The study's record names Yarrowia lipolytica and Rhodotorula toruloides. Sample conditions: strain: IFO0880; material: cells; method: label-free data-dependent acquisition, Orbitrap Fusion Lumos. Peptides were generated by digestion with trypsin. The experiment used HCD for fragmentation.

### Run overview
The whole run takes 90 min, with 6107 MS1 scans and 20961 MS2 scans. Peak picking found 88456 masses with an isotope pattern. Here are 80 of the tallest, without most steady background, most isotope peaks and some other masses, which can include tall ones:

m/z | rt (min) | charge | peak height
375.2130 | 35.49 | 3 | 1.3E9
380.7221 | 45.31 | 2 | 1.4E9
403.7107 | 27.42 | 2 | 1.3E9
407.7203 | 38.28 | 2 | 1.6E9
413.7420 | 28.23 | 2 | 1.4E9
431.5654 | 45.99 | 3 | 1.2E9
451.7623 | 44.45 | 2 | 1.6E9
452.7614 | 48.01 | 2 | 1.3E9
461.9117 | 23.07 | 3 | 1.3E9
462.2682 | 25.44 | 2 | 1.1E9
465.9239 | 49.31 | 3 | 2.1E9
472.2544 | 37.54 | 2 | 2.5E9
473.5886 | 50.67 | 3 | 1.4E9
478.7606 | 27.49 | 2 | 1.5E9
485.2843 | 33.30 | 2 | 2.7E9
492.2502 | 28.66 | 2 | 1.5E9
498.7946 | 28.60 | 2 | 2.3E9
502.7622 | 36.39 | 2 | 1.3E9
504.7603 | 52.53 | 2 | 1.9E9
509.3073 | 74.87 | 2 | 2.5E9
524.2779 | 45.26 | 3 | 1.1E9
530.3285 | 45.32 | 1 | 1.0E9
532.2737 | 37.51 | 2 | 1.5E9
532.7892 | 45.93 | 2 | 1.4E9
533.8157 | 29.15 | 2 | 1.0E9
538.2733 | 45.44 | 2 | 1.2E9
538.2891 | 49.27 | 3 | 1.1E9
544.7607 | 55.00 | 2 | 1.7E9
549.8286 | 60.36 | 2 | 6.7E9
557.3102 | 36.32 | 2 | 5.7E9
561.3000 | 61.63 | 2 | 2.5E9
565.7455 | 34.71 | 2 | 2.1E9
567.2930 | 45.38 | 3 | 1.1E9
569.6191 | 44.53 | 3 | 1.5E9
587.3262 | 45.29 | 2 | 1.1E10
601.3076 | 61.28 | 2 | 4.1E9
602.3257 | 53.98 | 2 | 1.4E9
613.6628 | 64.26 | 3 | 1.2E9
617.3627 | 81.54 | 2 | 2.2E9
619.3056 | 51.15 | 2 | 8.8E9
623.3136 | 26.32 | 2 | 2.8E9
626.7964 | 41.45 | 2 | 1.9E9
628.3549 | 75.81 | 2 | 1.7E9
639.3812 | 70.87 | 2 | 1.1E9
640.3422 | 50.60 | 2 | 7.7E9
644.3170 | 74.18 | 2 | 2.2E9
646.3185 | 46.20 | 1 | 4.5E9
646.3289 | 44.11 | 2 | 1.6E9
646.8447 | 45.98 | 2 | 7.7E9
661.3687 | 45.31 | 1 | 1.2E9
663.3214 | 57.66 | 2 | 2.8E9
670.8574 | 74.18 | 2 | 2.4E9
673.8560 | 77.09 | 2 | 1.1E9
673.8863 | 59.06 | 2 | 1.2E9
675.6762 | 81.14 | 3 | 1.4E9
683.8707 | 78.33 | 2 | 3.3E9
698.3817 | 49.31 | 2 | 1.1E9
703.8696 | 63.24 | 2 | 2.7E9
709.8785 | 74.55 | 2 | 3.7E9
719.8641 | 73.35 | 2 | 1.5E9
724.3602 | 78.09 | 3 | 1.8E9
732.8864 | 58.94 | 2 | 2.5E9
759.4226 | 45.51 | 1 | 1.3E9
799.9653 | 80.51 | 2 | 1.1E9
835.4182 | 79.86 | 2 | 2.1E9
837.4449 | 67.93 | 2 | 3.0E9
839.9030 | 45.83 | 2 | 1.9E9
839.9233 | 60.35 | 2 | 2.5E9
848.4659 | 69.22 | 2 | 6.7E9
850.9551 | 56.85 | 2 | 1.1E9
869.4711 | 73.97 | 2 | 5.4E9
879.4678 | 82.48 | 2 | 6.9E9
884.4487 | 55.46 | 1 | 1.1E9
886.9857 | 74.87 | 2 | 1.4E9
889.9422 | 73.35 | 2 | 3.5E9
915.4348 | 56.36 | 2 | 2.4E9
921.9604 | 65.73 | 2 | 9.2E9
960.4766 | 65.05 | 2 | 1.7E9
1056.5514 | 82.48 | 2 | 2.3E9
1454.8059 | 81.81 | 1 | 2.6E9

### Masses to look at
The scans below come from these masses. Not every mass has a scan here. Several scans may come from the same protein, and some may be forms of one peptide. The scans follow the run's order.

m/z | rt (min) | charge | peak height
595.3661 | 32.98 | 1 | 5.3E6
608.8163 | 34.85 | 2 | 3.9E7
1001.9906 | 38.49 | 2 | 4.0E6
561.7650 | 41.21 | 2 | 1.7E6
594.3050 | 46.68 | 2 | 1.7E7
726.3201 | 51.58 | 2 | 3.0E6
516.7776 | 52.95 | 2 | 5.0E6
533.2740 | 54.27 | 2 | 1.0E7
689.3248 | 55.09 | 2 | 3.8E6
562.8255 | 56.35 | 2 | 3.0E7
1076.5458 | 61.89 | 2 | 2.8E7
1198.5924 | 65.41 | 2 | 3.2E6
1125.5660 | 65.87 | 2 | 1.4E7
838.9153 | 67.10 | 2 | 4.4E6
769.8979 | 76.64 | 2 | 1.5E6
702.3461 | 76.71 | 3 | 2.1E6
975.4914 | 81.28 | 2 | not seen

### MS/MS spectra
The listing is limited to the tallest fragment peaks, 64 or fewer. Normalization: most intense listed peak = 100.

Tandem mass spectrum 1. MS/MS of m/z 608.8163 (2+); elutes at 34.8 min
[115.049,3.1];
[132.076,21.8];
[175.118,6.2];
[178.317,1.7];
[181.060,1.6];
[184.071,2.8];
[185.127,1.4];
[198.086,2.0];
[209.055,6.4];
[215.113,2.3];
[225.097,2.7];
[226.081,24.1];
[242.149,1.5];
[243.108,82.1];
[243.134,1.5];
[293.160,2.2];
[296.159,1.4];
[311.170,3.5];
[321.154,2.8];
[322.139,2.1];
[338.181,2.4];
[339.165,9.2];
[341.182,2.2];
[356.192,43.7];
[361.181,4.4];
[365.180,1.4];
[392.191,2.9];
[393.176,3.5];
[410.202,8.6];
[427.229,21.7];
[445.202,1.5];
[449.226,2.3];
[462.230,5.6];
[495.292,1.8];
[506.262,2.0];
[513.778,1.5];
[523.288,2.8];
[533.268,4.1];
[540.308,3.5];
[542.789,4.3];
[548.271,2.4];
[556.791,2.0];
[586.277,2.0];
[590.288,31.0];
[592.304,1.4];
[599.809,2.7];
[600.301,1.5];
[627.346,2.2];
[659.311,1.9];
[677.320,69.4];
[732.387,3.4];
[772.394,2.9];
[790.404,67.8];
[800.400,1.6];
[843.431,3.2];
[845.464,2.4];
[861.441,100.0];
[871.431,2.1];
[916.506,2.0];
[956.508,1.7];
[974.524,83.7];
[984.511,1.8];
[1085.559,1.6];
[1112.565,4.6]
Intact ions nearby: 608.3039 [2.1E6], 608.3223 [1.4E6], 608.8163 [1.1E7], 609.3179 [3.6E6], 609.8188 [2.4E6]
Explained peaks: 175.118 = y1 +R; 361.181 = y3 +GE; 462.230 = y4 +T; 533.268 = y5 +A; 590.288 = y6 +G; 677.320 = y7 +S; 339.165 = y7^2+; 790.404 = y8 +L; 861.441 = y9 +A; 974.524 = y10 +L; 243.108 = b2 +NQ; 356.192 = b3 +L; 427.229 = b4 +A; 540.308 = b5 +L; 627.346 = b6 +S; 445.202 = y4-NH3; 659.311 = y7-H2O; 772.394 = y8-H2O; 843.431 = y9-H2O; 956.508 = y10-H2O; 1085.559 = y11-NH3; 542.789 = y11-H2O^2+; 225.097 = b2-H2O; 226.081 = b2-NH3; 338.181 = b3-H2O; 410.202 = b4-NH3; 523.288 = b5-NH3; 215.113 = a2; 599.809 = p-H2O^2+; 600.301 = p-NH3^2+; 185.127 = int(LA); 242.149 = int(QL)
Sequence: NQLALSGATGER (99%)

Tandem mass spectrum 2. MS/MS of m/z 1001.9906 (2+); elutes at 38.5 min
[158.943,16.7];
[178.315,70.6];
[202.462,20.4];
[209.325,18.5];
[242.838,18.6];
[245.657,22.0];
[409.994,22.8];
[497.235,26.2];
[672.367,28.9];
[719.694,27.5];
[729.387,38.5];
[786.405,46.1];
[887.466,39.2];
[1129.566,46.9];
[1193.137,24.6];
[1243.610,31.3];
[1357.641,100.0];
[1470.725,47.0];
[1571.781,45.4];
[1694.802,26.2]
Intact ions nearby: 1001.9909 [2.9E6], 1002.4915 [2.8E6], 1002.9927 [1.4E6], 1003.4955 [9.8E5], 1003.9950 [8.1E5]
Explained peaks: 672.367 = y6; 729.387 = y7 +G; 786.405 = y8 +G; 887.466 = y9 +T; 1129.566 = y12 +GAN; 1243.610 = y13 +N; 1357.641 = y14 +N; 1470.725 = y15 +L; 1571.781 = y16 +T
Sequence: TASTATLNNGANTGGPGELTR (90%)

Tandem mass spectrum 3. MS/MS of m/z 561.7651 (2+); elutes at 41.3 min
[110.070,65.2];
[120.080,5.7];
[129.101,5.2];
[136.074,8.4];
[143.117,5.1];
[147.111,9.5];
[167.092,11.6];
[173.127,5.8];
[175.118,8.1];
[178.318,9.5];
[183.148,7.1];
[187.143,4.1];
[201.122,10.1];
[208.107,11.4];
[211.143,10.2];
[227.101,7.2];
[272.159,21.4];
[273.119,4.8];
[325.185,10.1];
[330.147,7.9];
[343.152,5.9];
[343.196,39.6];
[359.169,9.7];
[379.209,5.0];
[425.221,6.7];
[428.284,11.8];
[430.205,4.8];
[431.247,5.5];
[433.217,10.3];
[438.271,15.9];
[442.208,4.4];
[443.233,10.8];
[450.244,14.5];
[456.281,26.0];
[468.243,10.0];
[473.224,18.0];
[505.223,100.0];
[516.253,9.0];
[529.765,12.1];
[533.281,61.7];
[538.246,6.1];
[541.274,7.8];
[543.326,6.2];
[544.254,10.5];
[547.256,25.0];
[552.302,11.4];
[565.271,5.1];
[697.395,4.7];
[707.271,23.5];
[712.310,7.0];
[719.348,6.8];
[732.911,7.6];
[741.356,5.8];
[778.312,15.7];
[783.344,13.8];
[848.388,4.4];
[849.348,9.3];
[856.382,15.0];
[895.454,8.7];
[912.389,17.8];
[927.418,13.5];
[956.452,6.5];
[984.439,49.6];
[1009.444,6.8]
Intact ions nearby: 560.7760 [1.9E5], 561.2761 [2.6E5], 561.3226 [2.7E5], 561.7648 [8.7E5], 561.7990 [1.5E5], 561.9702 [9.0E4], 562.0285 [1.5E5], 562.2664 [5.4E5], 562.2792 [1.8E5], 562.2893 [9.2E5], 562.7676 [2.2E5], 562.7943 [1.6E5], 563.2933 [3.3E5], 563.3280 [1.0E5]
Explained peaks: 175.118 = y1 +R; 379.209 = y3 +FG; 450.244 = y4 +A; 565.271 = y5 +D; 712.310 = y6 +M(+15.99); 783.344 = y7 +A; 912.389 = y8 +E; 1009.444 = y9 +P; 505.223 = y9^2+; 211.143 = b2 +LP; 433.217 = y4-NH3; 547.256 = y5-H2O; 719.348 = y7-CH4SO; 848.388 = y8-CH4SO; 473.224 = y9-CH4SO^2+; 183.148 = a2; 529.765 = p-CH4SO^2+; 120.080 = imm F
Sequence: LPEAM(+15.99)DAFGR (99%)

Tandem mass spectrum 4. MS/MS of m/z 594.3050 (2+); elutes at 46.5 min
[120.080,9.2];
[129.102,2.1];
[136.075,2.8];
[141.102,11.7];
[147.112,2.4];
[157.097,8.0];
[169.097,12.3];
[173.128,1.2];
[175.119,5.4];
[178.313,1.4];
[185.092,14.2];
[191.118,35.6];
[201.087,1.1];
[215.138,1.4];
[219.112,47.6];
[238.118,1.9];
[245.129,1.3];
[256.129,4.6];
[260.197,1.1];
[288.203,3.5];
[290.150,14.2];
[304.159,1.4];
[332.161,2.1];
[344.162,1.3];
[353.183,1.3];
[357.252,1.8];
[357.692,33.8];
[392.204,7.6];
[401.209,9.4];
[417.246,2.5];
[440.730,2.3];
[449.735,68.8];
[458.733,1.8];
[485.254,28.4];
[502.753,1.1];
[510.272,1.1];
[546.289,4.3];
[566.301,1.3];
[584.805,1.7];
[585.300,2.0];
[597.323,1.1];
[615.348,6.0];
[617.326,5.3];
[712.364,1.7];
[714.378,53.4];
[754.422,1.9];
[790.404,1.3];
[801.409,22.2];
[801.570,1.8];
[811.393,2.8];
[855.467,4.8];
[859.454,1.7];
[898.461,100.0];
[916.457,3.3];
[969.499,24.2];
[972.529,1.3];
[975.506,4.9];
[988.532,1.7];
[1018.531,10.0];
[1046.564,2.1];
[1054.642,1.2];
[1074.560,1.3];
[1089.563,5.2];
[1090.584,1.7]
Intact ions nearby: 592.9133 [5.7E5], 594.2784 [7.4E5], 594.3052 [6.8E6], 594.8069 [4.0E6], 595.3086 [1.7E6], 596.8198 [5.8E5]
Explained peaks: 175.119 = y1 +R; 304.159 = y2 +E; 417.246 = y3 +I; 546.289 = y4 +E; 617.326 = y5 +A; 714.378 = y6 +P; 357.692 = y6^2+; 801.409 = y7 +S; 401.209 = y7^2+; 898.461 = y8 +P; 449.735 = y8^2+; 969.499 = y9 +A; 485.254 = y9^2+; 219.112 = b2 +AF; 290.150 = b3 +A; 392.204 = y7-H2O^2+; 440.730 = y8-H2O^2+; 191.118 = a2; 585.300 = p-H2O^2+; 141.102 = int(AP-CO); 157.097 = int(PS-CO); 169.097 = int(AP); 185.092 = int(PS); 201.087 = int(AE); 238.118 = int(APS-H2O); 256.129 = int(APS); 353.183 = int(APSP); 120.080 = imm F
Sequence: AFAPSPAEIER (99%)

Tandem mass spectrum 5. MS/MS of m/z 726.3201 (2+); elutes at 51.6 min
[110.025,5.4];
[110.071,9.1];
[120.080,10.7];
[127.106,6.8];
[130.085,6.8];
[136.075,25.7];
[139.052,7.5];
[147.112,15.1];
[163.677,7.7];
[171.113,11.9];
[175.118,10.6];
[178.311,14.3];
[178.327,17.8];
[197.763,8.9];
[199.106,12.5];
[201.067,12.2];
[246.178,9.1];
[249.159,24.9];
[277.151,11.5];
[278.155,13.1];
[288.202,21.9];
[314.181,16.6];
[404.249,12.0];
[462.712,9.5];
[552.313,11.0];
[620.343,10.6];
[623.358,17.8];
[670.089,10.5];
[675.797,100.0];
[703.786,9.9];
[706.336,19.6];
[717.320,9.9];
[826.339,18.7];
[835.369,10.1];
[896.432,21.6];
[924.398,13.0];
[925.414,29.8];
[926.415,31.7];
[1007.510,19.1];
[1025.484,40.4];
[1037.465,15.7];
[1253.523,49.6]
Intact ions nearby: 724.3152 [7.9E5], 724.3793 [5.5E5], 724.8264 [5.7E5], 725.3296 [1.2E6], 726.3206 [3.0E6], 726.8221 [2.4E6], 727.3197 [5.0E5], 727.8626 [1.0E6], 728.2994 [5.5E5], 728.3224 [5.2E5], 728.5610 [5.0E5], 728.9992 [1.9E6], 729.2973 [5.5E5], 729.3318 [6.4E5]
Explained peaks: 147.112 = y1 +K; 246.178 = y2 +V; 404.249 = y4 +SA; 896.432 = y8; 1025.484 = y9 +E; 1253.523 = y10 +C(+125.05); 675.797 = y11^2+ +P; 199.106 = b2 +TP; 130.085 = y1-NH3; 171.113 = a2; 717.320 = p-H2O^2+; 136.075 = imm Y
Sequence: TPC(+125.05)EDYVDSAVK (99%)

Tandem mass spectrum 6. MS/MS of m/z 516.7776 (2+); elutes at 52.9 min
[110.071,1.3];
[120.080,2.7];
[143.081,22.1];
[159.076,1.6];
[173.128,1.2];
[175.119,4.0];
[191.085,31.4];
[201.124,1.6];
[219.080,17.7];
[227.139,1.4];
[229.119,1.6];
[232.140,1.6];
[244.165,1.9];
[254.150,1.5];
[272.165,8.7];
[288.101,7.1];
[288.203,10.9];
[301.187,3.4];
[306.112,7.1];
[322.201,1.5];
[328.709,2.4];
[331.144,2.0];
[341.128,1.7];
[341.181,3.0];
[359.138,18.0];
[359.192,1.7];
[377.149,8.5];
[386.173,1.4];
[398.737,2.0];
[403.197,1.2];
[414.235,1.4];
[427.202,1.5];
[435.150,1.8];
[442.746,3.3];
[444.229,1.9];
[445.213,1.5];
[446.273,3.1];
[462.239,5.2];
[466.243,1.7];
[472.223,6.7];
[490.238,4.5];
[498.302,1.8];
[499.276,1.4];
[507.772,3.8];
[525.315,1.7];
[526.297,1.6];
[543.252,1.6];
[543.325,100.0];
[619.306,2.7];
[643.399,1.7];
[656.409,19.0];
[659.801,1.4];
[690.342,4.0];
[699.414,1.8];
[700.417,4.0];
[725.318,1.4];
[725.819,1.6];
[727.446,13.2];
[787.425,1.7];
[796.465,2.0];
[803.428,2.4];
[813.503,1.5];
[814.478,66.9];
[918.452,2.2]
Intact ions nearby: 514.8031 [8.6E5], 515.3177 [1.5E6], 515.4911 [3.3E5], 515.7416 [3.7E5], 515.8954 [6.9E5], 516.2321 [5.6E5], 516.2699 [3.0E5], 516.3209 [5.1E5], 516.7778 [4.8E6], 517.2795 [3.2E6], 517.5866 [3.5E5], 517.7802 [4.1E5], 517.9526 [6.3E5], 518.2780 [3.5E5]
Explained peaks: 175.119 = y1 +R; 232.140 = y2 +G; 446.273 = y4 +TL; 543.325 = y5 +P; 272.165 = y5^2+; 656.409 = y6 +L; 328.709 = y6^2+; 727.446 = y7 +A; 814.478 = y8 +S; 219.080 = b2 +SM; 306.112 = b3 +S; 377.149 = b4 +A; 490.238 = b5 +L; 525.315 = y5-H2O; 526.297 = y5-NH3; 796.465 = y8-H2O; 398.737 = y8-H2O^2+; 288.101 = b3-H2O; 359.138 = b4-H2O; 472.223 = b5-H2O; 191.085 = a2; 462.239 = a5; 507.772 = p-H2O^2+; 159.076 = int(SA)
Sequence: SMSALPTLGR (99%)
Likely interfering peptide: IDIAELSDR, 2+, precursor 516.27. Ions: 229.119 = b2; 619.306 = y5; 690.342 = y6; 803.428 = y7; 918.452 = y8

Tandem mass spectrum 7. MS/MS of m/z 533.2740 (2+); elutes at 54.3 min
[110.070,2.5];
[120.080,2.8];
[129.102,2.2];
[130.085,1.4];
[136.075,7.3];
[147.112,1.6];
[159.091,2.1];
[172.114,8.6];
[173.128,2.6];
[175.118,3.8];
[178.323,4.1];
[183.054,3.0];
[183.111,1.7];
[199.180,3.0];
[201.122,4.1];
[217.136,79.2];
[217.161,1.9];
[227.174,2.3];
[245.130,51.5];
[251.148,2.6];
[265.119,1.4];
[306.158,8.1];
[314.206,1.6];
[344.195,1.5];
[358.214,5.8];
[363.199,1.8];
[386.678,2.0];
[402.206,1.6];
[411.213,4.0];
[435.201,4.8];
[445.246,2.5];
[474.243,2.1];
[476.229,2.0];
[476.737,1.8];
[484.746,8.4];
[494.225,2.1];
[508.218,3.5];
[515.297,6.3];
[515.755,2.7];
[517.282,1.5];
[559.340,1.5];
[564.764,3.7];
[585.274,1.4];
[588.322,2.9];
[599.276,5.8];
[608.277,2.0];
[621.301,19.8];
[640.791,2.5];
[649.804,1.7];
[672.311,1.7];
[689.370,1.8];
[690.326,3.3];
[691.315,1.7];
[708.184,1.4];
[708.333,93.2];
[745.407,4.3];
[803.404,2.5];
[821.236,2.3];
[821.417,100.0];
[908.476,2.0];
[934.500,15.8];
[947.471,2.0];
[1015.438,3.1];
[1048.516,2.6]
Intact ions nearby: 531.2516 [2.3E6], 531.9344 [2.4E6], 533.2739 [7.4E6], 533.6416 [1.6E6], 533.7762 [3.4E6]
Explained peaks: 175.118 = y1 +R; 306.158 = y2 +M; 435.201 = y3 +E; 621.301 = y5 +SV; 708.333 = y6 +S; 821.417 = y7 +I; 411.213 = y7^2+; 934.500 = y8 +L; 245.130 = b2 +ML; 358.214 = b3 +I; 445.246 = b4 +S; 690.326 = y6-H2O; 803.404 = y7-H2O; 402.206 = y7-H2O^2+; 217.136 = a2; 173.128 = int(IS-CO); 183.111 = int(IS-H2O); 199.180 = int(LI-CO); 201.122 = int(IS); 227.174 = int(LI); 314.206 = int(LIS)
Sequence: MLISSVEMR (99%)

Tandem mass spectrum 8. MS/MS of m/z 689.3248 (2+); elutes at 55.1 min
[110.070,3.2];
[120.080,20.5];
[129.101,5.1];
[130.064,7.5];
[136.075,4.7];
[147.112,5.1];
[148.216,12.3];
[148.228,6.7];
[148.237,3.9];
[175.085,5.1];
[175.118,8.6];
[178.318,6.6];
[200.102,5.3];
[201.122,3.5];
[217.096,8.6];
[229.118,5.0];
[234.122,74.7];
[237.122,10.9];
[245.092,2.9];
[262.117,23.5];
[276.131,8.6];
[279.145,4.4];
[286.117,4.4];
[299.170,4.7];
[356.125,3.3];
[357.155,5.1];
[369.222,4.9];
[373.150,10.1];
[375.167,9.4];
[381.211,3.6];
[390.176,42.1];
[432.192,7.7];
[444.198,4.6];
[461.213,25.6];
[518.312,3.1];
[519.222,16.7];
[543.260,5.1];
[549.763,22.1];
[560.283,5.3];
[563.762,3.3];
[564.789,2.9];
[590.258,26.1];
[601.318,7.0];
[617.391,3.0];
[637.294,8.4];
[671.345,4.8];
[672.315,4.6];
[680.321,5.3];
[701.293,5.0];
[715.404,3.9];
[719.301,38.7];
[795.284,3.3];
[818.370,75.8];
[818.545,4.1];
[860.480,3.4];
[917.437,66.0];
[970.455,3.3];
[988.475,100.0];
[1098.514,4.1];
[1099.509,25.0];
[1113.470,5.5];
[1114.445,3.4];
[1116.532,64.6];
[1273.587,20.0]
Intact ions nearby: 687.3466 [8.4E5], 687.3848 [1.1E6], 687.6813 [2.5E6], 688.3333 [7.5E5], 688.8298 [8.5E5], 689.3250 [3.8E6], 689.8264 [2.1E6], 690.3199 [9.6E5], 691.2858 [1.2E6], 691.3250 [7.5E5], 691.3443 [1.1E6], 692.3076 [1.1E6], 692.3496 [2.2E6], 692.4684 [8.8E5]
Explained peaks: 147.112 = y1 +K; 375.167 = y2 +C(+125.05); 432.192 = y3 +G; 519.222 = y4 +S; 590.258 = y5 +A; 719.301 = y6 +E; 818.370 = y7 +V; 917.437 = y8 +V; 988.475 = y9 +A; 1116.532 = y10 +Q; 262.117 = b2 +NF; 390.176 = b3 +Q; 461.213 = b4 +A; 560.283 = b5 +V; 129.101 = y1-H2O; 701.293 = y6-H2O; 970.455 = y9-H2O; 1098.514 = y10-H2O; 1099.509 = y10-NH3; 549.763 = y10-H2O^2+; 245.092 = b2-NH3; 373.150 = b3-NH3; 543.260 = b5-NH3; 234.122 = a2; 680.321 = p-H2O^2+; 200.102 = int(QA); 201.122 = int(VE-CO); 229.118 = int(VE); 276.131 = int(FQ); 299.170 = int(QAV); 120.080 = imm F
Sequence: NFQAVVEASGC(+125.05)K (99%)

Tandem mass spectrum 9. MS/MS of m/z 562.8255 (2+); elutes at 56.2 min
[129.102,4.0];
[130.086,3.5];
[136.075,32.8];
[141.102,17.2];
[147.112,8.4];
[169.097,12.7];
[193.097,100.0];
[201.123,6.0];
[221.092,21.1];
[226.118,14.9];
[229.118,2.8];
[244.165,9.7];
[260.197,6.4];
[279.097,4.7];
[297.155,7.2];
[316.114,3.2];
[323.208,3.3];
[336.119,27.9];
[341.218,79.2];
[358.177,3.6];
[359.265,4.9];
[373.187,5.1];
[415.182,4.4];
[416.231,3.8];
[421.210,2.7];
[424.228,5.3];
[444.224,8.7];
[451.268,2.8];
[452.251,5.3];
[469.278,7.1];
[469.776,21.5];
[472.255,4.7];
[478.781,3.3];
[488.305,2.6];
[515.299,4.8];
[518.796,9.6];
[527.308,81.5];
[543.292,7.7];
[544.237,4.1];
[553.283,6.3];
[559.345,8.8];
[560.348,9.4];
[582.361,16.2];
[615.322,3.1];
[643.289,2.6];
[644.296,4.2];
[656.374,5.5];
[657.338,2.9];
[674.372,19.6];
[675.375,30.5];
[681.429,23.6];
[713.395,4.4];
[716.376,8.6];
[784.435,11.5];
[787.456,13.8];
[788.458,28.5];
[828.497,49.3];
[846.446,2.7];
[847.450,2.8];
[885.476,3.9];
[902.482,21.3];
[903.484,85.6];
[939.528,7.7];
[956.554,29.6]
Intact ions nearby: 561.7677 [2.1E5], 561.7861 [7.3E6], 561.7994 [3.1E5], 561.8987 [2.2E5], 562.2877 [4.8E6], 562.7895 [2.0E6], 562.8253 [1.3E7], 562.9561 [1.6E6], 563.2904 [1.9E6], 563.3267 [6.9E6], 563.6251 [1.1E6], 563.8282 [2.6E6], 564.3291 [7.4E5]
Explained peaks: 147.112 = y1 +K; 244.165 = y2 +P; 341.218 = y3 +P; 469.278 = y4 +Q; 582.361 = y5 +L; 681.429 = y6 +V; 828.497 = y7 +F; 956.554 = y8 +Q; 478.781 = y8^2+; 527.308 = y9^2+ +P; 169.097 = b2 +AP; 297.155 = b3 +Q; 444.224 = b4 +F; 543.292 = b5 +V; 656.374 = b6 +L; 784.435 = b7 +Q; 129.102 = y1-H2O; 130.086 = y1-NH3; 323.208 = y3-H2O; 451.268 = y4-H2O; 452.251 = y4-NH3; 939.528 = y8-NH3; 518.796 = y9-NH3^2+; 141.102 = a2; 416.231 = a4; 515.299 = a5; 226.118 = int(PQ); 373.187 = int(PQF); 472.255 = int(PQFV); 713.395 = int(PQFVLQ)
Sequence: APQFVLQPPK (99%)
Likely interfering peptide: GYDLDAEVLK, 2+, precursor 561.79. Ions: 221.092 = b2; 260.197 = y2; 336.119 = b3; 359.265 = y3; 488.305 = y4; 559.345 = y5; 674.372 = y6; 787.456 = y7; 902.482 = y8

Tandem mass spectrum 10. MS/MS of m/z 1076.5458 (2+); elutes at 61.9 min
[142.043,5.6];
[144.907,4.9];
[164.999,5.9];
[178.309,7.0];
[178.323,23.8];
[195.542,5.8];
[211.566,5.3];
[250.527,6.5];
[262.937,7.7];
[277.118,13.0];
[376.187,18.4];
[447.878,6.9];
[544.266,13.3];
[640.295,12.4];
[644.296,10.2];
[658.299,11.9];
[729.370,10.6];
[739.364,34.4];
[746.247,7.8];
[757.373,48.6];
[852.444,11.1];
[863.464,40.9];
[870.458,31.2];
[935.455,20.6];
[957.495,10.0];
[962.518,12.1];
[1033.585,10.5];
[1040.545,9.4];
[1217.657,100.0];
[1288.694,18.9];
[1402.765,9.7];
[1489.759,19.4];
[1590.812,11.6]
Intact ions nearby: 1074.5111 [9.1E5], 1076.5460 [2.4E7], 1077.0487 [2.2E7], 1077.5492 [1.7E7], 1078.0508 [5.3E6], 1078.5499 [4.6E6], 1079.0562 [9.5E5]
Explained peaks: 863.464 = y8; 962.518 = y9 +V; 1033.585 = y10 +A; 1217.657 = y12 +PS; 1288.694 = y13 +A; 1489.759 = y15 +SN; 1590.812 = y16 +T; 277.118 = b2 +FE; 376.187 = b3 +V; 935.455 = b9
Sequence: FEVVSTSNAPSAVGPYSQAIK (90%)

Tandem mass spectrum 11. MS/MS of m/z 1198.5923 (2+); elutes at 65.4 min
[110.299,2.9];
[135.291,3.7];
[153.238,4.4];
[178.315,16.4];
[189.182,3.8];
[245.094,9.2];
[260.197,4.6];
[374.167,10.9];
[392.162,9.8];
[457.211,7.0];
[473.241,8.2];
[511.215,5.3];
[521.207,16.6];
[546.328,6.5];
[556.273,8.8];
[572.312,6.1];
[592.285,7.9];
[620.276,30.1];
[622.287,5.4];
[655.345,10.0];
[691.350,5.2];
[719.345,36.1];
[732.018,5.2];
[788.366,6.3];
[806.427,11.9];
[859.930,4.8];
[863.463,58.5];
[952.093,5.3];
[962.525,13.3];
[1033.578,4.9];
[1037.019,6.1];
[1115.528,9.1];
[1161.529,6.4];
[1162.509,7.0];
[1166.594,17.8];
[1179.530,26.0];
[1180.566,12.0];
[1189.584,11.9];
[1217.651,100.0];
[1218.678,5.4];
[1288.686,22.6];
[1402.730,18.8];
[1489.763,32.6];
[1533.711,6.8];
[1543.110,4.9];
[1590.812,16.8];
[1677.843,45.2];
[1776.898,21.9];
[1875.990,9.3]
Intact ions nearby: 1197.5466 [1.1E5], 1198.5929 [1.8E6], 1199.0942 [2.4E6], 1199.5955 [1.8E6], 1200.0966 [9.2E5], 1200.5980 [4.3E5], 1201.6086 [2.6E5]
Against scan 10, the neutral mass is about 244.09 Da heavier. Shared peaks include scan 10's y8, y9, y10, y12, y13, y15 and y16. Shifted by that mass: that scan's b2 to 521.207 (b4 here), b3 to 620.276 (b5 here), b9 to 1179.530 (b11 here).
Explained peaks: 260.197 = y2 +IK; 546.328 = y5 +SQA; 806.427 = y7 +PY; 863.463 = y8 +G; 962.525 = y9 +V; 1033.578 = y10 +A; 1217.651 = y12 +PS; 1288.686 = y13 +A; 1402.730 = y14 +N; 1489.763 = y15 +S; 1590.812 = y16 +T; 1677.843 = y17 +S; 1776.898 = y18 +V; 1875.990 = y19 +V; 245.094 = b2 +M(+15.99)P; 392.162 = b3 +F; 521.207 = b4 +E; 620.276 = b5 +V; 719.345 = b6 +V; 1179.530 = b11; 1533.711 = b15; 457.211 = b4-CH4SO; 556.273 = b5-CH4SO; 655.345 = b6-CH4SO; 788.366 = b7-H2O; 1115.528 = b11-CH4SO; 1161.529 = b11-H2O; 1162.509 = b11-NH3; 691.350 = a6; 1166.594 = p-CH4SO^2+; 1189.584 = p-H2O^2+; 374.167 = int(TSNA); 473.241 = int(PFEV); 572.312 = int(PFEVV)
Sequence: M(+15.99)PFEVVSTSNAPSAVGPYSQAIK (99%)

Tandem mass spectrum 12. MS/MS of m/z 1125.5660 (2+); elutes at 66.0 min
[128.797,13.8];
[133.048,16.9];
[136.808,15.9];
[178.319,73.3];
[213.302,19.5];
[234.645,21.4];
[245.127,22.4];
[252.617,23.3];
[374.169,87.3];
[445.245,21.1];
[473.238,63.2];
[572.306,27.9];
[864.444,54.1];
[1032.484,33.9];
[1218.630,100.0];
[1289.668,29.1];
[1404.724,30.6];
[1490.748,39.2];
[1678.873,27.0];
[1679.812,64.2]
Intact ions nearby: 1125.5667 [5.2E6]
Explained peaks: 864.444 = y8; 1218.630 = y12; 1289.668 = y13 +A; 1490.748 = y15 +SN; 245.127 = b2 +PF; 374.169 = b3 +E; 473.238 = b4 +V; 572.306 = b5 +V; 1032.484 = b10; 445.245 = a4
Sequence: PFEVVSTSNAPSAVGPYSQ(+0.98)AIK (80%); other (20%)

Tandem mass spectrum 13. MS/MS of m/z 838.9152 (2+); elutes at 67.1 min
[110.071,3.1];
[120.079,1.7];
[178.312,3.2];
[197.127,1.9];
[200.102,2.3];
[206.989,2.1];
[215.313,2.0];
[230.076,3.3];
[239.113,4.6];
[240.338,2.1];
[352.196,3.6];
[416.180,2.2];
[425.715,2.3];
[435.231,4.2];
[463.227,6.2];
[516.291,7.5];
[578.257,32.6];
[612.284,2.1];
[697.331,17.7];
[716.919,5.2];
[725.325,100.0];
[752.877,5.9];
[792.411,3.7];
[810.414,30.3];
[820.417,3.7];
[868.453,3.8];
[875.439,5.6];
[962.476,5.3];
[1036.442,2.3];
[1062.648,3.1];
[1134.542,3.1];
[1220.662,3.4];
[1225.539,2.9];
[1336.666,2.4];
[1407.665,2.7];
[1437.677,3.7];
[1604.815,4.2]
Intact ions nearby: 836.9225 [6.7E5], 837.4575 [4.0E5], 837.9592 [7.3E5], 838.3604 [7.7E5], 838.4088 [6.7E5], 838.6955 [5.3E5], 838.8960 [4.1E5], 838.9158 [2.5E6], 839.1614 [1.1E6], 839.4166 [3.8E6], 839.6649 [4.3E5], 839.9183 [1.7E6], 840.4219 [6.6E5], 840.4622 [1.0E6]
Explained peaks: 516.291 = y4; 875.439 = y7 +PFD; 962.476 = y8 +S; 1134.542 = y10 +TA; 1336.666 = y12 +TT; 1407.665 = y13 +A; 752.877 = y14^2+ +P; 120.079 = imm F
Sequence: TAPATTTASPFDPFPR (90%)

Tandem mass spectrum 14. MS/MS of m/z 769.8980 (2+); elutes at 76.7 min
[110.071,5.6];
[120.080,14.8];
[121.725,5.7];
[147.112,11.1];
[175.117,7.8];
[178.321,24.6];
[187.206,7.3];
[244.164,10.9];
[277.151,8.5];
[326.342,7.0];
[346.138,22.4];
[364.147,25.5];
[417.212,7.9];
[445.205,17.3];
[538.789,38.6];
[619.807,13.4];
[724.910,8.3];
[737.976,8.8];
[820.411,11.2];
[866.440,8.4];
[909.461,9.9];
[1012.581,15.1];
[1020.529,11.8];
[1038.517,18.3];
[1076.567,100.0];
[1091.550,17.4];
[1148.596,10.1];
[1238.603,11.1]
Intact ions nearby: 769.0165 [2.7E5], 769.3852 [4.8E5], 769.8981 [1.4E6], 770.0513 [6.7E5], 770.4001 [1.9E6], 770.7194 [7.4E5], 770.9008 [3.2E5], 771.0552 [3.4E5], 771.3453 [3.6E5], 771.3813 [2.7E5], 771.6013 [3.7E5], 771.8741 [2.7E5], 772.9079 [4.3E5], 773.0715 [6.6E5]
Explained peaks: 147.112 = y1 +K; 244.164 = y2 +P; 866.440 = y7; 1076.567 = y9 +PL; 538.789 = y9^2+; 364.147 = b3 +FDT; 820.411 = b7; 1012.581 = y9-CH4SO; 346.138 = b3-H2O; 445.205 = b4-H2O; 120.080 = imm F
Sequence: FDTVPLFM(+15.99)QSLPK (95%)

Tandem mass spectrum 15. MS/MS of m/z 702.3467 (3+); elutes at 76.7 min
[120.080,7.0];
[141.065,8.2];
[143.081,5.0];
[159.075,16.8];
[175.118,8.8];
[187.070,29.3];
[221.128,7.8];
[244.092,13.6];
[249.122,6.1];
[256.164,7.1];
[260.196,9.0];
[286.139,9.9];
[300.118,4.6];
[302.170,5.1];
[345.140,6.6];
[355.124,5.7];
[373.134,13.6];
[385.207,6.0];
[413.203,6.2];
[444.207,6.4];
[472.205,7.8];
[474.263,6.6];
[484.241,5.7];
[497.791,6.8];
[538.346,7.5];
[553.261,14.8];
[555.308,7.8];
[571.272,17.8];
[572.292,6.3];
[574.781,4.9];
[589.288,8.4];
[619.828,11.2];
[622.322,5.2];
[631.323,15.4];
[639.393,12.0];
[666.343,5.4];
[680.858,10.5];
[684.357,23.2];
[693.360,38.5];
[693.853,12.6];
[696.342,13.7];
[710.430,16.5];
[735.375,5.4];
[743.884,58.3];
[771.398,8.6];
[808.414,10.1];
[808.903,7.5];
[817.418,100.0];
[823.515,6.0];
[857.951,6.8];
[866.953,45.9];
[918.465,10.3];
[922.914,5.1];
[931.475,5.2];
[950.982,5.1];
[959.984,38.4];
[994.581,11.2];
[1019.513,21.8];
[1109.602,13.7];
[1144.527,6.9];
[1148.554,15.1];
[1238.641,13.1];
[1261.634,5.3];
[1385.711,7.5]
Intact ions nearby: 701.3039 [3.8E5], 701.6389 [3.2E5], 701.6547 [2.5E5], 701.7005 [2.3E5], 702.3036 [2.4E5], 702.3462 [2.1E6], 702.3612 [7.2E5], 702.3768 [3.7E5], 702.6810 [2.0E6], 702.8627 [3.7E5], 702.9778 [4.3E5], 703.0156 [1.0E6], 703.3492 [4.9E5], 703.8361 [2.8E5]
Explained peaks: 175.118 = y1 +R; 538.346 = y4 +HLI; 639.393 = y5 +T; 710.430 = y6 +A; 823.515 = y7 +L; 994.581 = y9 +GN; 497.791 = y9^2+; 1109.602 = y10 +D; 555.308 = y10^2+; 1238.641 = y11 +E; 619.828 = y11^2+; 1385.711 = y12 +F; 693.360 = y12^2+; 743.884 = y13^2+ +T; 817.418 = y14^2+ +F; 866.953 = y15^2+ +V; 931.475 = y16^2+ +E; 959.984 = y17^2+ +G; 187.070 = b2 +GE; 244.092 = b3 +G; 373.134 = b4 +E; 472.205 = b5 +V; 684.357 = y12-H2O^2+; 735.375 = y13-NH3^2+; 808.414 = y14-H2O^2+; 808.903 = y14-NH3^2+; 857.951 = y15-H2O^2+; 950.982 = y17-H2O^2+; 355.124 = b4-H2O; 159.075 = a2; 345.140 = a4; 444.207 = a5; 696.342 = p-H2O^3+; 221.128 = int(FT-CO); 249.122 = int(FT); 286.139 = int(GEV); 120.080 = imm F
Sequence: GEGEVFTFEDGNLATHLIR (99%)

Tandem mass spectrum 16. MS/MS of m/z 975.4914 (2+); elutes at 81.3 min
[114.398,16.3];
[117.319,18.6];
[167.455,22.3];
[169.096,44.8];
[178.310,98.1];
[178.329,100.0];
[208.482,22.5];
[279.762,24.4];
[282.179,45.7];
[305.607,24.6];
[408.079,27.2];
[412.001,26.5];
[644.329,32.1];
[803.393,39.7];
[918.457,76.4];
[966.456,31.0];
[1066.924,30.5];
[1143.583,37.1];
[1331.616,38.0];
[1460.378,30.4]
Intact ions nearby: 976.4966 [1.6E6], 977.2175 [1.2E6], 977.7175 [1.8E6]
Explained peaks: nothing assigned
Sequence: none found

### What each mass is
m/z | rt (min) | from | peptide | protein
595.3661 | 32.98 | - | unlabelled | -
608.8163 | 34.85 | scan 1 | NQLALSGATGER | Pre-mRNA-splicing factor ATP-dependent RNA helicase PRP16 (A0A0K3CHJ6)
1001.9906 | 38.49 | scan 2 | TASTATLNNGANTGGPGELTR | BY PROTMAP: gi|472588648|gb|EMS26120.1| DUF1752 family protein [Rhodosporidium toruloides NP11] gi|647396437|emb|CDR38637.1| RHTO0S03e11628g1_1 [Rhodosporidium toruloides] (A0A0K3CS61)
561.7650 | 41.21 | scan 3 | LPEAM(+15.99)DAFGR | Cns1/TTC4 wheel domain-containing protein (A0A2T0A0H6)
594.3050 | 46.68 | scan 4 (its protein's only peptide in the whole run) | AFAPSPAEIER | BY PROTMAP: gi|472585265|gb|EMS22819.1| citrate lyase subunit beta-like protein [Rhodosporidium toruloides NP11] gi|647399623|emb|CDR44521.1| RHTO0S09e05468g1_1 [Rhodosporidium toruloides] (A0A0K3CRD3) (rests on one peptide)
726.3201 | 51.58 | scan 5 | TPC(+125.05)EDYVDSAVK | Pre-mRNA-splicing factor ATP-dependent RNA helicase PRP16 (A0A0K3CHJ6)
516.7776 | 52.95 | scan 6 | SMSALPTLGR | BY PROTMAP: gi|472588648|gb|EMS26120.1| DUF1752 family protein [Rhodosporidium toruloides NP11] gi|647396437|emb|CDR38637.1| RHTO0S03e11628g1_1 [Rhodosporidium toruloides] (A0A0K3CS61)
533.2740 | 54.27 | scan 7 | MLISSVEMR | Pre-mRNA-splicing factor ATP-dependent RNA helicase PRP16 (A0A0K3CHJ6)
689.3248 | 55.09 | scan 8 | NFQAVVEASGC(+125.05)K | RHTO0S09e04808g1_1 (A0A061B9C0)
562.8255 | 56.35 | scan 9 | APQFVLQPPK | NADH:ubiquinone oxidoreductase 30kDa subunit domain-containing protein (A0A2S9ZWC2)
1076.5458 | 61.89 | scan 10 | FEVVSTSNAPSAVGPYSQAIK | RHTO0S09e04808g1_1 (A0A061B9C0)
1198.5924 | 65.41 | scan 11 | M(+15.99)PFEVVSTSNAPSAVGPYSQAIK | RHTO0S09e04808g1_1 (A0A061B9C0)
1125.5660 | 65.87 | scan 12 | PFEVVSTSNAPSAVGPYSQ(+0.98)AIK (uncertain) | RHTO0S09e04808g1_1 (A0A061B9C0), if the peptide is right
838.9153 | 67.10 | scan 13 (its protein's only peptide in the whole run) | TAPATTTASPFDPFPR | Gti1/Pac2 family-domain containing protein (A0A2T0A038) (rests on one peptide)
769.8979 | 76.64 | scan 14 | FDTVPLFM(+15.99)QSLPK | Cns1/TTC4 wheel domain-containing protein (A0A2T0A0H6)
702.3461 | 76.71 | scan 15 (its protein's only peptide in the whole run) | GEGEVFTFEDGNLATHLIR | BY PROTMAP: gi|342321557|gb|EGU13490.1| Phophatase 2C family protein [Rhodotorula glutinis ATCC 204091] (A0A0K3CHU4) (rests on one peptide)
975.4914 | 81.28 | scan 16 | unlabelled | -

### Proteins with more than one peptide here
- Scans 1, 5 and 7: 3 peptides of Pre-mRNA-splicing factor ATP-dependent RNA helicase PRP16 (FGENESH: predicted gene_8.129, A0A0K3CHJ6). These scans cover residues 445-456, 799-810 and 1039-1047 of its 1303 residues.
- Scans 2 and 6: 2 peptides of BY PROTMAP: gi|472588648|gb|EMS26120.1| DUF1752 family protein [Rhodosporidium toruloides NP11] gi|647396437|emb|CDR38637.1| RHTO0S03e11628g1_1 [Rhodosporidium toruloides] (FGENESH: predicted gene_17.64, A0A0K3CS61). These scans cover residues 610-630 and 665-674 of its 968 residues.
- Scans 3 and 14: 2 peptides of Cns1/TTC4 wheel domain-containing protein (AAT19DRAFT_10357, A0A2T0A0H6). These scans cover residues 22-34 and 202-211 of its 450 residues.
- Scans 8, 10 and 11: 3 peptides of RHTO0S09e04808g1_1 (RHTO0S_09e04808g, A0A061B9C0). These scans cover residues 1-23 and 58-69 of its 128 residues. Scan 12 may belong here too.